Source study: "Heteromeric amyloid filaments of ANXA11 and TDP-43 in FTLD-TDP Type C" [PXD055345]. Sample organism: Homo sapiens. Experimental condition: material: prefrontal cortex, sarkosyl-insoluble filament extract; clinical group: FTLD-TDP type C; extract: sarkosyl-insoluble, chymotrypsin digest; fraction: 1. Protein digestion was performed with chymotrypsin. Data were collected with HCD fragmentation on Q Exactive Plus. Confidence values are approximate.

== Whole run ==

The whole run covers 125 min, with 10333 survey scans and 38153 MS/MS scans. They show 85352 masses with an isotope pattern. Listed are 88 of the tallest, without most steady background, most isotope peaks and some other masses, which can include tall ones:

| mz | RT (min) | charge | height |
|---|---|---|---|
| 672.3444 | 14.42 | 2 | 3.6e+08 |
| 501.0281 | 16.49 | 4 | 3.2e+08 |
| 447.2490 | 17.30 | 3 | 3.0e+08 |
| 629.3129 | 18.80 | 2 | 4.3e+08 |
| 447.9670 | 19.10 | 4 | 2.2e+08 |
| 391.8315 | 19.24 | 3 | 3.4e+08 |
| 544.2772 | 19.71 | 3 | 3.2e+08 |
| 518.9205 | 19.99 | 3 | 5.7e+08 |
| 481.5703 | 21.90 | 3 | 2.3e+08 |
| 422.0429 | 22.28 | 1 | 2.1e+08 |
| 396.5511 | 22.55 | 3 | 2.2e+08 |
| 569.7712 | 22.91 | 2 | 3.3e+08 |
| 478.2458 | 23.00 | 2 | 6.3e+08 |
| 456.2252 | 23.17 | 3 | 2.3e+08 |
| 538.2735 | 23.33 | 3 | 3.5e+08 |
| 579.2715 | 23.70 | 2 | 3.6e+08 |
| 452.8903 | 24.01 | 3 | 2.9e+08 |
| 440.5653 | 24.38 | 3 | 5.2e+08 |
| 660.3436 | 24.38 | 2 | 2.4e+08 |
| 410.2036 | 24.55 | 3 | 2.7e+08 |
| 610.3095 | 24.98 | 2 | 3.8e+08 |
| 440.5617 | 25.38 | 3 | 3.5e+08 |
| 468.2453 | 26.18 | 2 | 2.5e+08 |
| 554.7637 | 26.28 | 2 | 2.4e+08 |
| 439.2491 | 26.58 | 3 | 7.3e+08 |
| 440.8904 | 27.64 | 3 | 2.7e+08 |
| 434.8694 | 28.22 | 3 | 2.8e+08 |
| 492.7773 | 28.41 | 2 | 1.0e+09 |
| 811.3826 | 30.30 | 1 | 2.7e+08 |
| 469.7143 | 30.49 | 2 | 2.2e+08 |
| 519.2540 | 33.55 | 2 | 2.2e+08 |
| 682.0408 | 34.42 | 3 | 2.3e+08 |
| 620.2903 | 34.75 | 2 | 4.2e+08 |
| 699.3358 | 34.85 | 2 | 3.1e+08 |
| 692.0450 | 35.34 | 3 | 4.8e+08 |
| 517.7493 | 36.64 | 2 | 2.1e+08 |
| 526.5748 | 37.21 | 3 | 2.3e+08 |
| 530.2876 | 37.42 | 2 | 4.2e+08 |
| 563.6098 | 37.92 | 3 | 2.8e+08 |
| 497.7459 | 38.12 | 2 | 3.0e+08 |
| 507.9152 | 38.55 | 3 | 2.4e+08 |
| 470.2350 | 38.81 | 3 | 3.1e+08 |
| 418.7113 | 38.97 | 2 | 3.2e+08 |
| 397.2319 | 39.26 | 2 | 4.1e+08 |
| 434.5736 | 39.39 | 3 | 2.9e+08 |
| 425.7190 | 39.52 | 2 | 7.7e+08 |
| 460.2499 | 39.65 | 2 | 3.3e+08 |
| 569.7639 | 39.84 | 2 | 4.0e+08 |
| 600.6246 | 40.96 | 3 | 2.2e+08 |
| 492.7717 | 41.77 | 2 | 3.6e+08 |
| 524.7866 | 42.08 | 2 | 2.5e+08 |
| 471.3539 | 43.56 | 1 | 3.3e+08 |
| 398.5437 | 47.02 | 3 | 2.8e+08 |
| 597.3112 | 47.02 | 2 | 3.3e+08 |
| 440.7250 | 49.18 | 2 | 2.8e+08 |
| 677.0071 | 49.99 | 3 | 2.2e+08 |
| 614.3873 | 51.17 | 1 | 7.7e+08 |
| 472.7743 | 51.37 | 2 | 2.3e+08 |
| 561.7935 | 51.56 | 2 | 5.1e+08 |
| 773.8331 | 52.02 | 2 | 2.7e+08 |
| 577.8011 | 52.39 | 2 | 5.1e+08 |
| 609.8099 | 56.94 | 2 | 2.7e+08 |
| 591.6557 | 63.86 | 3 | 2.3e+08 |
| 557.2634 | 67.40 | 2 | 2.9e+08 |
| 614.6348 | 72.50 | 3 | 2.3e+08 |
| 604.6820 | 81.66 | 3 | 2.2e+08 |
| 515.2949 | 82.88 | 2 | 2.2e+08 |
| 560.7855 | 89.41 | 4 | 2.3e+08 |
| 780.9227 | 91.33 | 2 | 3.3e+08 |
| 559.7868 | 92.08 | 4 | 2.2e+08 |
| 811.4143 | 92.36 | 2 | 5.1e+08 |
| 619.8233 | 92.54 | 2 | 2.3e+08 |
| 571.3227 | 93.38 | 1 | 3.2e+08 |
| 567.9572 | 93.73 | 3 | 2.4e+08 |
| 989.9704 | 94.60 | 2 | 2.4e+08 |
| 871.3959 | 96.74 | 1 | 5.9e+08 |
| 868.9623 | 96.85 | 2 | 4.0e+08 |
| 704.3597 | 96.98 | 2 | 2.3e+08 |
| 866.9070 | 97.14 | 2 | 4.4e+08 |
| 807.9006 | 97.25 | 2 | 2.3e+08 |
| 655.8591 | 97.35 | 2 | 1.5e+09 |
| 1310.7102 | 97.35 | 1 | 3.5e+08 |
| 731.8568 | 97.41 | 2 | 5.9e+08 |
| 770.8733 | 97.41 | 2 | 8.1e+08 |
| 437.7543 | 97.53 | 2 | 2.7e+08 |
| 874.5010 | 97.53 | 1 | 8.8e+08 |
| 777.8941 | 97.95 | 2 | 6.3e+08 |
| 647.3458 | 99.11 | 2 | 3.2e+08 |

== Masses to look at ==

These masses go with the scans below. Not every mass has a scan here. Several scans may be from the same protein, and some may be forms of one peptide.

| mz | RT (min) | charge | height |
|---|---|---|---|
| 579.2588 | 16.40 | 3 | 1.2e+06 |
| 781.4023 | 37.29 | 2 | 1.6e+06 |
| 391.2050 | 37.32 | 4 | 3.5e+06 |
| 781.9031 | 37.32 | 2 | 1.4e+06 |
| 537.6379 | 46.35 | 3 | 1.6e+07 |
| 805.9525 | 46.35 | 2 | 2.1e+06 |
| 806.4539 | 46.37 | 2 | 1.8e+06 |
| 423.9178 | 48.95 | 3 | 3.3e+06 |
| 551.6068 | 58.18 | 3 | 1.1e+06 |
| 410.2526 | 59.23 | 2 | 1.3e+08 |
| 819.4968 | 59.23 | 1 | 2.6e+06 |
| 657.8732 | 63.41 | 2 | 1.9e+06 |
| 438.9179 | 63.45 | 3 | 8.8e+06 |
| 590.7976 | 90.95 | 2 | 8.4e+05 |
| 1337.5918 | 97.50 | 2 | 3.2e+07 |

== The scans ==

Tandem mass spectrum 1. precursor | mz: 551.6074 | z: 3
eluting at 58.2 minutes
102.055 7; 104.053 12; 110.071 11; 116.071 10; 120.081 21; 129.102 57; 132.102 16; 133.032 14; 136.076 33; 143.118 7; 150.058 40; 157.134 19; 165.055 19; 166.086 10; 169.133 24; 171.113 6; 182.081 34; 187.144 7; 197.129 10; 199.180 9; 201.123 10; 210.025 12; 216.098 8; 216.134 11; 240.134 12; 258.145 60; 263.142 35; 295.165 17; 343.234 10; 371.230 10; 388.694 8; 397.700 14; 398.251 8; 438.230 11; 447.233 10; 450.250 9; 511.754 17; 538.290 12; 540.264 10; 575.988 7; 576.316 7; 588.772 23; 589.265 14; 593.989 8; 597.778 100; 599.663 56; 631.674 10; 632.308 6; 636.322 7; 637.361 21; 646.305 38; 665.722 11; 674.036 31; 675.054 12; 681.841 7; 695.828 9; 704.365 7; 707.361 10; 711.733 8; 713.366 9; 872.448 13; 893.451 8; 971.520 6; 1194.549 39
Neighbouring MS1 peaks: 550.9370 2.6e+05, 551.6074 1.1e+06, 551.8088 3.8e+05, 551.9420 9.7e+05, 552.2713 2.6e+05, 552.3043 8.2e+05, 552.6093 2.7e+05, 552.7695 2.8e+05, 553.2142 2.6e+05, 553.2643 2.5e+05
Annotation:
150.058 → y1 +M
263.142 → y2 +I
636.322 → b5
707.361 → b6 +A
397.700 → b7(2+) +S
893.451 → b8 +V
447.233 → b8(2+)
511.754 → b9(2+) +E
540.264 → b10(2+) +G
1194.549 → b11 +D
597.778 → b11(2+)
646.305 → b12(2+) +P
388.694 → b7-18(2+)
438.230 → b8-18(2+)
588.772 → b11-18(2+)
589.265 → b11-17(2+)
240.134 → int(VAS-18)
258.145 → int(VAS)
102.055 → E immonium
104.053 → M immonium
110.071 → H immonium
Likeliest peptide: NRHEVASVEGDPVIM
Probability: 99%
Other candidates: -
Source protein: Nondiscriminating glutamyl-tRNA synthetase EARS2, mitochondrial (EARS2, Q5JPH6)

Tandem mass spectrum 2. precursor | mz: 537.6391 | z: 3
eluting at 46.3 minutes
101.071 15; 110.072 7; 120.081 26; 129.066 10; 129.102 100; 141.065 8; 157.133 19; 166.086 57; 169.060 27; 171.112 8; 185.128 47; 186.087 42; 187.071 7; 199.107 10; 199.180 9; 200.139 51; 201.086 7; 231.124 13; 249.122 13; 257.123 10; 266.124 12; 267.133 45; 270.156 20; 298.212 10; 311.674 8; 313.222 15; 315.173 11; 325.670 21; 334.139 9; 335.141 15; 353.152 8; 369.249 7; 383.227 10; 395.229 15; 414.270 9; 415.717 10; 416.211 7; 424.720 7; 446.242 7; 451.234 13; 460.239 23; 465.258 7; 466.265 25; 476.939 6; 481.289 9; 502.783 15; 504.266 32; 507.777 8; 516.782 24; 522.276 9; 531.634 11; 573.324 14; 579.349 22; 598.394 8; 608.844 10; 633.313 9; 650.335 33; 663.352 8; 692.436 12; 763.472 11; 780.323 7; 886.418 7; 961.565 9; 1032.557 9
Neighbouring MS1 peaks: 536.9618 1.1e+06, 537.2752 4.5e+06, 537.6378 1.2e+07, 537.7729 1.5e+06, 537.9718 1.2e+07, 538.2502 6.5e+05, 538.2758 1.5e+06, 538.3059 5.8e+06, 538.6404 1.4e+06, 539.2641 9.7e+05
Annotation:
166.086 → y1 +F
267.133 → y2 +T
395.229 → y3 +K
466.265 → y4 +A
579.349 → y5 +I
692.436 → y6 +I
763.472 → y7 +A
961.565 → y9 +PT
481.289 → y9(2+)
186.087 → b2 +GQ
257.123 → b3 +A
522.276 → b5 +KH
650.335 → b6 +Q
325.670 → b6(2+)
424.720 → b8(2+) +PT
460.239 → b9(2+) +A
1032.557 → b10 +I
516.782 → b10(2+)
573.324 → b11(2+) +I
608.844 → b12(2+) +A
249.122 → y2-18
169.060 → b2-17
504.266 → b5-18
633.313 → b6-17
415.717 → b8-18(2+)
416.211 → b8-17(2+)
451.234 → b9-18(2+)
507.777 → b10-18(2+)
531.634 → p-18(3+)
157.133 → int(AI-28)
171.112 → int(PT-28)
185.128 → int(AI)
199.107 → int(PT)
200.139 → int(AK)
266.124 → int(HQ)
298.212 → int(AII)
313.222 → int(IAK)
369.249 → int(AIIA)
383.227 → int(PTAI)
414.270 → int(IAKT)
465.258 → int(QAKH)
101.071 → Q immonium
110.072 → H immonium
120.081 → F immonium
Likeliest peptide: GQAKHQPTAIIAKTF
Probability: 99%
Other candidates: -
Source protein: Transketolase (TKT, P29401)

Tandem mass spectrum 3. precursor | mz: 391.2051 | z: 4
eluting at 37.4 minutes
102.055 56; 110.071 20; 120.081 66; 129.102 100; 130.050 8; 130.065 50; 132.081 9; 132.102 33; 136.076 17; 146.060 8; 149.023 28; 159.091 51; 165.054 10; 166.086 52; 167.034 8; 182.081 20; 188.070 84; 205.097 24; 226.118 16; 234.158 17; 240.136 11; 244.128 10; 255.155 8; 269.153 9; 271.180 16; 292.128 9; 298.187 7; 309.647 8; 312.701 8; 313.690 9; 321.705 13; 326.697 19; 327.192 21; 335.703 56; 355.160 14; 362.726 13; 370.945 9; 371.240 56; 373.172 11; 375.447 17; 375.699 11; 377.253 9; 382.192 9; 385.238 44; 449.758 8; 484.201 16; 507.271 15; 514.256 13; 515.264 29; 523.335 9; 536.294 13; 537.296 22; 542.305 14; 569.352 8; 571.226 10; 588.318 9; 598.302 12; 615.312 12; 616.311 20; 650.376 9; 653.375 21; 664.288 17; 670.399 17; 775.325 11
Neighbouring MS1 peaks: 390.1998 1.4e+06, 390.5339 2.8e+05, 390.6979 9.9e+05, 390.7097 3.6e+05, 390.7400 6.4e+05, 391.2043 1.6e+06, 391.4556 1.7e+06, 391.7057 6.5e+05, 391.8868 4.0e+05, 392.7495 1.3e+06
Annotation:
205.097 → y1 +W
292.128 → y2 +S
664.288 → y5 +DKE
670.399 → b7
335.703 → b7(2+)
385.238 → b8(2+) +V
449.758 → b9(2+) +E
507.271 → b10(2+) +D
775.325 → y6-18
298.187 → b6-18(2+)
653.375 → b7-17
326.697 → b7-18(2+)
327.192 → b7-17(2+)
355.160 → int(EDK-18)
373.172 → int(EDK)
102.055 → E immonium
159.091 → W immonium
Likeliest peptide: KGRGITGVEDKESW
Probability: 90%
Other candidates: -
Source protein: Transketolase (TKT, P29401)

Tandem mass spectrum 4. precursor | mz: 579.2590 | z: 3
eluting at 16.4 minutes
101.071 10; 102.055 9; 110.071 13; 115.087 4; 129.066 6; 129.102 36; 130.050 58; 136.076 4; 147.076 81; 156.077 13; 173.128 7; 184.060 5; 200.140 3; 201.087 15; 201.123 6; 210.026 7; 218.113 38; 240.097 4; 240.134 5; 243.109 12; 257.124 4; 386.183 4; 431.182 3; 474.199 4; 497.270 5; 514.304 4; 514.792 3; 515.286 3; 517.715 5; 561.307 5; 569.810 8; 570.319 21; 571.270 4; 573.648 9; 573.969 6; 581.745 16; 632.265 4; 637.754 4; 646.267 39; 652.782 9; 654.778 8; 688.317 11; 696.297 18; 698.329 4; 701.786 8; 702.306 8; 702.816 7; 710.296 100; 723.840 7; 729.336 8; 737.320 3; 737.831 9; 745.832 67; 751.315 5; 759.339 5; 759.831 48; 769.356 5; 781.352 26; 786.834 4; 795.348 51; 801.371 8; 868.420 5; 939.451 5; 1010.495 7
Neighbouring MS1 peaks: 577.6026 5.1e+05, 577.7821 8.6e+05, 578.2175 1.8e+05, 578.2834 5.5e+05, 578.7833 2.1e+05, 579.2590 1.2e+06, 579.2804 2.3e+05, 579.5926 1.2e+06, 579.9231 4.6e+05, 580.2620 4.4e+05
Annotation:
147.076 → y1 +Q
218.113 → y2 +A
702.306 → b5
474.199 → b7(2+) +NM
517.715 → b8(2+) +S
581.745 → b9(2+) +Q
646.267 → b10(2+) +E
710.296 → b11(2+) +Q
759.831 → b12(2+) +V
795.348 → b13(2+) +A
129.066 → y1-18
130.050 → y1-17
201.087 → y2-17
637.754 → b10-17(2+)
701.786 → b11-17(2+)
751.315 → b12-17(2+)
786.834 → b13-17(2+)
431.182 → int(NRC(cam))
101.071 → Q immonium
102.055 → E immonium
Likeliest peptide: DNRC(cam)RNMSQEQVAQ
Probability: 99%
Other candidates: -
Source protein: Nondiscriminating glutamyl-tRNA synthetase EARS2, mitochondrial (EARS2, Q5JPH6)

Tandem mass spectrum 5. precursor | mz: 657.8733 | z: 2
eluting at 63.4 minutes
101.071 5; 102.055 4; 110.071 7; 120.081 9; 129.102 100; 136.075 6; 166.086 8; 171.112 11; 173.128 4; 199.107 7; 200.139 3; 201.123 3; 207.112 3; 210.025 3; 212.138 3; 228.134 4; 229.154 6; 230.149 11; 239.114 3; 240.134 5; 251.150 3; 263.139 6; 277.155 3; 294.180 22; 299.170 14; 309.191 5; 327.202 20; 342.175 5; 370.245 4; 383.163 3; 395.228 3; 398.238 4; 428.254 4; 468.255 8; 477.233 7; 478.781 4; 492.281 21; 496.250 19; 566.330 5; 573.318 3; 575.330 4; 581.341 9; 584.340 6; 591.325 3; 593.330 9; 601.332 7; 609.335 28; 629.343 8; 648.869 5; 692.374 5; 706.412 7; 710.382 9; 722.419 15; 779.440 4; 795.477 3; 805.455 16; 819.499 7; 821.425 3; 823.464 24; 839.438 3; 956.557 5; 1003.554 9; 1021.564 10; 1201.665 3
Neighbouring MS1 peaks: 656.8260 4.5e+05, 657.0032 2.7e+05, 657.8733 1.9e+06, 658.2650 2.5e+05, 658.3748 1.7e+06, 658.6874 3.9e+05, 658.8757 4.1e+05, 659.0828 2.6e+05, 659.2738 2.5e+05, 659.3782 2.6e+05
Annotation:
166.086 → y1 +F
294.180 → y2 +K
395.228 → y3 +T
492.281 → y4 +P
593.330 → y5 +T
706.412 → y6 +L
819.499 → y7 +I
956.557 → y8 +H
478.781 → y8(2+)
1201.665 → y11 +GST
601.332 → y11(2+)
171.112 → b2 +IG
496.250 → b5 +STH
609.335 → b6 +I
722.419 → b7 +L
823.464 → b8 +T
1021.564 → b10 +PT
575.330 → b11(2+) +K
277.155 → y2-17
240.134 → b3-18
591.325 → b6-18
805.455 → b8-18
1003.554 → b10-18
566.330 → b11-18(2+)
230.149 → a3
468.255 → a5
581.341 → a6
648.869 → p-18(2+)
199.107 → int(TP)
239.114 → int(TH)
251.150 → int(HI)
309.191 → int(PTK-18)
327.202 → int(PTK)
383.163 → int(GSTH)
110.071 → H immonium
120.081 → F immonium
Likeliest peptide: IGSTHILTPTKF
Probability: 99%
Other candidates: -
Source protein: a variant or close relative of Syntaxin-binding protein 1 (STXBP1, P61764)

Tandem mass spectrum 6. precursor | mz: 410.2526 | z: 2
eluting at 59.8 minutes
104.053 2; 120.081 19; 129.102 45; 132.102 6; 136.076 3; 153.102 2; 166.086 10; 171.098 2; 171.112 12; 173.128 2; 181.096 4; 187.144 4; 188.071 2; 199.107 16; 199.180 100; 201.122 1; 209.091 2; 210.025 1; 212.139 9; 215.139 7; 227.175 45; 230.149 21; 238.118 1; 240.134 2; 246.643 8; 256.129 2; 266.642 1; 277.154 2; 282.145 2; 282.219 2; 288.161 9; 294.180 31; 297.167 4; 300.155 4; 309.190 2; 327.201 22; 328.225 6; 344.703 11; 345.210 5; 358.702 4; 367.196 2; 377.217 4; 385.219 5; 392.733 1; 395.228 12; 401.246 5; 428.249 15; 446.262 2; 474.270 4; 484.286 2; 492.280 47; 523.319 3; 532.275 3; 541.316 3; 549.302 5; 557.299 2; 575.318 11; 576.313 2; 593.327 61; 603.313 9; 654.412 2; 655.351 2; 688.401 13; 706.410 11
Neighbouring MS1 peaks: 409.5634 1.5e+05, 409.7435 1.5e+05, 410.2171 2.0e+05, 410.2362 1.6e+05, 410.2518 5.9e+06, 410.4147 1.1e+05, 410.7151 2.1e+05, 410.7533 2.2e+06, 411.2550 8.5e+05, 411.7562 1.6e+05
Compared with scan 5, the neutral mass is about 495.24 Da lighter. Recurring here: that scan's y1, y2, y3, y4, y5 and y6. Moved by the same mass: scan 5's b7 to 227.175 (b2 here), b8 to 328.225 (b3 here).
Annotation:
166.086 → y1 +F
294.180 → y2 +K
395.228 → y3 +T
492.280 → y4 +P
246.643 → y4(2+)
593.327 → y5 +T
297.167 → y5(2+)
706.410 → y6 +L
227.175 → b2 +IL
328.225 → b3 +T
654.412 → b6 +PTK
277.154 → y2-17
377.217 → y3-18
474.270 → y4-18
575.318 → y5-18
288.161 → y5-18(2+)
688.401 → y6-18
344.703 → y6-18(2+)
199.180 → a2
401.246 → p-18(2+)
171.112 → int(TP-28)
181.096 → int(TP-18)
187.144 → int(LT-28)
199.107 → int(TP)
212.139 → int(TK-18)
215.139 → int(LT)
230.149 → int(TK)
282.145 → int(TPT-18)
300.155 → int(TPT)
309.190 → int(PTK-18)
327.201 → int(PTK)
428.249 → int(TPTK)
120.081 → F immonium
Likeliest peptide: ILTPTKF
Probability: 99%
Other candidates: -
Source protein: a variant or close relative of Syntaxin-binding protein 1 (STXBP1, P61764)

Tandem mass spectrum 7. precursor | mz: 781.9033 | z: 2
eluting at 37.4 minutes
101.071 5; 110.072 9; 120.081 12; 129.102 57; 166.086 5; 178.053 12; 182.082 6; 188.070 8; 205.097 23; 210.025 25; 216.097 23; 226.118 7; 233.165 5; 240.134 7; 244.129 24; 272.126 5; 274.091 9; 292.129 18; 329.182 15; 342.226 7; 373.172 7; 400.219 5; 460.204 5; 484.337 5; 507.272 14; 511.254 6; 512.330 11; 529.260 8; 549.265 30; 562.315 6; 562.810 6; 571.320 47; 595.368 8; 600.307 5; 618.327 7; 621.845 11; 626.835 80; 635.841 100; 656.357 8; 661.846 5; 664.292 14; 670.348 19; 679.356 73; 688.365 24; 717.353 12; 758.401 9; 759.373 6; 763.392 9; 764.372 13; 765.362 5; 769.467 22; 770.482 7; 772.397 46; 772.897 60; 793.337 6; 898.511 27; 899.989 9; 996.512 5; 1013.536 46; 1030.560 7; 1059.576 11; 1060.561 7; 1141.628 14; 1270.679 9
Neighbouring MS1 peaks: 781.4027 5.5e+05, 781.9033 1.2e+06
Annotation:
205.097 → y1 +W
292.129 → y2 +S
549.265 → y4 +KE
664.292 → y5 +D
793.337 → y6 +E
717.353 → y13(2+)
342.226 → b3 +KGR
512.330 → b5 +GI
769.467 → b8 +TGV
898.511 → b9 +E
1013.536 → b10 +D
507.272 → b10(2+)
1141.628 → b11 +K
571.320 → b11(2+)
1270.679 → b12 +E
635.841 → b12(2+)
679.356 → b13(2+) +S
595.368 → b6-18
996.512 → b10-17
562.315 → b11-18(2+)
562.810 → b11-17(2+)
626.835 → b12-18(2+)
670.348 → b13-18(2+)
484.337 → a5
772.397 → p-18(2+)
244.129 → int(DK)
329.182 → int(GITG)
373.172 → int(EDK)
460.204 → int(DKES)
772.897 → p-18(2+) M+1
Likeliest peptide: KGRGITGVEDKESW as its M+1 isotope
Probability: 99%
Other candidates: -
Source protein: Transketolase (TKT, P29401)

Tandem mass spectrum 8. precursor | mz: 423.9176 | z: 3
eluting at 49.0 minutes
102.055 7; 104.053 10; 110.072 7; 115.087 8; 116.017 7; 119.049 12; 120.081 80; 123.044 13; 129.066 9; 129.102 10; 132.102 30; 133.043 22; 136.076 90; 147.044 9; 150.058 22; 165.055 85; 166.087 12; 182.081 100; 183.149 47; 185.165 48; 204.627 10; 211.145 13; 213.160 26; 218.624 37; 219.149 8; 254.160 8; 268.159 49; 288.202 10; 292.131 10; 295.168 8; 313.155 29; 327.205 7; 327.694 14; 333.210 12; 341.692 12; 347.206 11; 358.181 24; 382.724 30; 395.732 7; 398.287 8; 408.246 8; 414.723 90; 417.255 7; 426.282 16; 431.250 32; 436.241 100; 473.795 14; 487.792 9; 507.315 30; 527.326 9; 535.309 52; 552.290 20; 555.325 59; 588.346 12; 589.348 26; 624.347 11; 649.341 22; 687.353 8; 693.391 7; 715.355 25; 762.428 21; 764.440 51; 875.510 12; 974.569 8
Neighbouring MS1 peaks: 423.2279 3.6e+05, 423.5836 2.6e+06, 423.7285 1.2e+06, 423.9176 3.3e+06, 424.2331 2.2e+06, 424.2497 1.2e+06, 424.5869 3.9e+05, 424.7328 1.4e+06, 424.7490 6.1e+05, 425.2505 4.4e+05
Annotation:
182.081 → y1 +Y
295.168 → y2 +L
408.246 → y3 +I
213.160 → b2 +VL
347.206 → b7(2+)
764.440 → b8 +A
382.724 → b8(2+)
431.250 → b9(2+) +P
974.569 → b10 +I
487.792 → b10(2+)
185.165 → a2
110.072 → H immonium
136.076 → Y immonium
Likeliest peptide: VLSKGHAAPILY as its M+1 isotope
Probability: 99%
Other candidates: -
Source protein: Transketolase (TKT, P29401)

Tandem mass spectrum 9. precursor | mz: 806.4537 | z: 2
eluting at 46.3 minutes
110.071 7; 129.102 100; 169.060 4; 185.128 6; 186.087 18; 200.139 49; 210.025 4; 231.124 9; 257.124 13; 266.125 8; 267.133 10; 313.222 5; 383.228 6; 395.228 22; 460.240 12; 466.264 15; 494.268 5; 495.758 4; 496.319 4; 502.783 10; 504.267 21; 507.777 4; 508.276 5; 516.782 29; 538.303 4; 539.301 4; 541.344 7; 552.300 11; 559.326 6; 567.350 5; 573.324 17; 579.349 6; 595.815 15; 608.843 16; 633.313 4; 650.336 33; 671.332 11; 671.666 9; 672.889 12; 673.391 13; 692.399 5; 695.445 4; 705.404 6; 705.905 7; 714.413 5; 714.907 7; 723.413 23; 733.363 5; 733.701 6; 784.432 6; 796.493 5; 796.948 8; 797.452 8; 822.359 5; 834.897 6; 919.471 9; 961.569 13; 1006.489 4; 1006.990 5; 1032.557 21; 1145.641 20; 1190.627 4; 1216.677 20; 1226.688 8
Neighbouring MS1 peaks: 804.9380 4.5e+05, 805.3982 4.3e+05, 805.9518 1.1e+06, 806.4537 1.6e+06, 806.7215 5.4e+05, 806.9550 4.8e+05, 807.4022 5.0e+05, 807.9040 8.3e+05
Annotation:
267.133 → y2 +TF
395.228 → y3 +K
466.264 → y4 +A
579.349 → y5 +I
961.569 → y9
1226.688 → y11 +HQ
186.087 → b2 +GQ
257.124 → b3 +A
650.336 → b6 +KHQ
919.471 → b9 +PTA
460.240 → b9(2+)
1032.557 → b10 +I
516.782 → b10(2+)
1145.641 → b11 +I
573.324 → b11(2+)
1216.677 → b12 +A
608.843 → b12(2+)
672.889 → b13(2+) +K
723.413 → b14(2+) +T
169.060 → b2-17
504.267 → b5-18
633.313 → b6-17
507.777 → b10-18(2+)
714.413 → b14-18(2+)
714.907 → b14-17(2+)
796.948 → p-18(2+)
185.128 → int(AI)
200.139 → int(AK)
266.125 → int(HQ)
313.222 → int(IAK)
383.228 → int(PTAI)
567.350 → int(PTAIIA)
110.071 → H immonium
508.276 → b10-18(2+) M+1
673.391 → b13(2+) M+1
797.452 → p-18(2+) M+1
Likeliest peptide: GQAKHQPTAIIAKTF as its M+1 isotope
Probability: 99%
Other candidates: -
Source protein: Transketolase (TKT, P29401)

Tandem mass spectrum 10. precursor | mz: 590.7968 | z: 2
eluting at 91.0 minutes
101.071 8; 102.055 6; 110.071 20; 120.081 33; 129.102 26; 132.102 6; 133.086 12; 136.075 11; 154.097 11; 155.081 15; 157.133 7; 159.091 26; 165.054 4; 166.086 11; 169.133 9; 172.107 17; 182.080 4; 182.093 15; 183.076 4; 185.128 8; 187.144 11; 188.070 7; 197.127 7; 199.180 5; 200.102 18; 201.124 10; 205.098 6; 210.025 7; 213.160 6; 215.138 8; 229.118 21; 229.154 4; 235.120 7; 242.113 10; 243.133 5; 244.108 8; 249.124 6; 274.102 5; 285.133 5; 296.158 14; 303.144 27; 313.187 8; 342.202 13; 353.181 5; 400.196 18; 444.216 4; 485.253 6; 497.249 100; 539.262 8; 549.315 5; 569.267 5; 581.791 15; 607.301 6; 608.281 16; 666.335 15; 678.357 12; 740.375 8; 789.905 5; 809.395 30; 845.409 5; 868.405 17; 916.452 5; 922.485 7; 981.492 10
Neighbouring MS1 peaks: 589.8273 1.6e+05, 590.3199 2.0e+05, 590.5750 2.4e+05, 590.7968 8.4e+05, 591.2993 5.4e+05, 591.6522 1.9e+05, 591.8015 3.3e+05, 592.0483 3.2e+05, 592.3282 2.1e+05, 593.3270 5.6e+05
Annotation:
166.086 → y1 +F
303.144 → y2 +H
400.196 → y3 +P
497.249 → y4 +P
868.405 → y7 +GWQ
981.492 → y8 +L
200.102 → b2 +QA
313.187 → b3 +L
285.133 → y2-18
608.281 → y5-17
182.093 → b2-18
183.076 → b2-17
296.158 → b3-17
353.181 → b4-17
539.262 → b5-17
666.335 → b6-18
101.071 → a1
172.107 → a2
581.791 → p-18(2+)
157.133 → int(AL-28)
185.128 → int(AL)
235.120 → int(PH)
244.108 → int(GW)
110.071 → H immonium
120.081 → F immonium
159.091 → W immonium
Likeliest peptide: QALGWQPPHF
Probability: 99%
Other candidates: -
Source protein: Nondiscriminating glutamyl-tRNA synthetase EARS2, mitochondrial (EARS2, Q5JPH6)

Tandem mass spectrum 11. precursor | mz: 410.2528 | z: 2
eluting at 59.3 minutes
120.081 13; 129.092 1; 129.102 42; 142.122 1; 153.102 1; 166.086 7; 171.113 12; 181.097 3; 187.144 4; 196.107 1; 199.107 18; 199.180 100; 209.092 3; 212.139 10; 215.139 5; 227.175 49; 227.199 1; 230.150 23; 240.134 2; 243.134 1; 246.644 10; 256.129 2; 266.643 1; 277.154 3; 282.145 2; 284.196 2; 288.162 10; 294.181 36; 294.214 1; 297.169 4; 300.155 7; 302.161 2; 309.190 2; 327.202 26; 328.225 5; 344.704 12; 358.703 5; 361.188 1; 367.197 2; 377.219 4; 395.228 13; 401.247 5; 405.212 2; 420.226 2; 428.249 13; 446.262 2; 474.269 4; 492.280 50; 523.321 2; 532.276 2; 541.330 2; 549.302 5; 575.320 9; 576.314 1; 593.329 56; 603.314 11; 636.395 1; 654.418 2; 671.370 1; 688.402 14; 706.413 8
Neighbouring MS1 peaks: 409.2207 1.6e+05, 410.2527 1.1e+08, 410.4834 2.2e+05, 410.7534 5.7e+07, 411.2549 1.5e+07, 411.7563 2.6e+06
The same precursor as scan 6. Shared peaks include that scan's y1, y2, y3, y4, y4(2+), y5, y5(2+) and y6.
Annotation:
166.086 → y1 +F
294.181 → y2 +K
395.228 → y3 +T
492.280 → y4 +P
246.644 → y4(2+)
593.329 → y5 +T
297.169 → y5(2+)
706.413 → y6 +L
227.175 → b2 +IL
328.225 → b3 +T
654.418 → b6 +PTK
277.154 → y2-17
377.219 → y3-18
474.269 → y4-18
575.320 → y5-18
288.162 → y5-18(2+)
688.402 → y6-18
344.704 → y6-18(2+)
199.180 → a2
401.247 → p-18(2+)
171.113 → int(TP-28)
181.097 → int(TP-18)
187.144 → int(LT-28)
199.107 → int(TP)
212.139 → int(TK-18)
215.139 → int(LT)
230.150 → int(TK)
282.145 → int(TPT-18)
300.155 → int(TPT)
309.190 → int(PTK-18)
327.202 → int(PTK)
428.249 → int(TPTK)
120.081 → F immonium
Likeliest peptide: ILTPTKF
Probability: 99%
Other candidates: -
Source protein: a variant or close relative of Syntaxin-binding protein 1 (STXBP1, P61764)

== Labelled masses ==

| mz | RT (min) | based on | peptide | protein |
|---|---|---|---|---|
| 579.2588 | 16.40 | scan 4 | DNRC(cam)RNMSQEQVAQ | EARS2 |
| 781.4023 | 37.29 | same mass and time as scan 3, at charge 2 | KGRGITGVEDKESW | TKT |
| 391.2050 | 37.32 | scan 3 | KGRGITGVEDKESW | TKT |
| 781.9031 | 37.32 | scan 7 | KGRGITGVEDKESW as its M+1 isotope | TKT |
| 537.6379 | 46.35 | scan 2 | GQAKHQPTAIIAKTF | TKT |
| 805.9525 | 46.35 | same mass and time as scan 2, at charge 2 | GQAKHQPTAIIAKTF | TKT |
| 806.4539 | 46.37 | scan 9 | GQAKHQPTAIIAKTF as its M+1 isotope | TKT |
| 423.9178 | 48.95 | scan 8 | VLSKGHAAPILY as its M+1 isotope | TKT |
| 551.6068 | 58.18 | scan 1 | NRHEVASVEGDPVIM | EARS2 |
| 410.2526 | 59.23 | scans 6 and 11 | ILTPTKF | a variant or close relative of STXBP1 |
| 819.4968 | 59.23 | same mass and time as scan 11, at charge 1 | ILTPTKF | a variant or close relative of STXBP1 |
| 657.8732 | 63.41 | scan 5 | IGSTHILTPTKF | a variant or close relative of STXBP1 |
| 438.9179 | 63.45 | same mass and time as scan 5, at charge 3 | IGSTHILTPTKF | a variant or close relative of STXBP1 |
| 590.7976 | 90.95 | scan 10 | QALGWQPPHF | EARS2 |
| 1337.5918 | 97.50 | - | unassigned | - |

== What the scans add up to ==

- Scans 1, 4 and 10: 3 peptides of Nondiscriminating glutamyl-tRNA synthetase EARS2, mitochondrial (EARS2, Q5JPH6). These scans cover residues 164-177, 206-220 and 262-271 of its 523 residues.
- Scans 2, 3, 7, 8 and 9: 3 peptides of Transketolase (TKT, P29401). These scans cover residues 72-83 and 229-257 of its 623 residues.
- Scans 5, 6 and 11: 2 peptides of Syntaxin-binding protein 1 (STXBP1, P61764) or of its close relatives.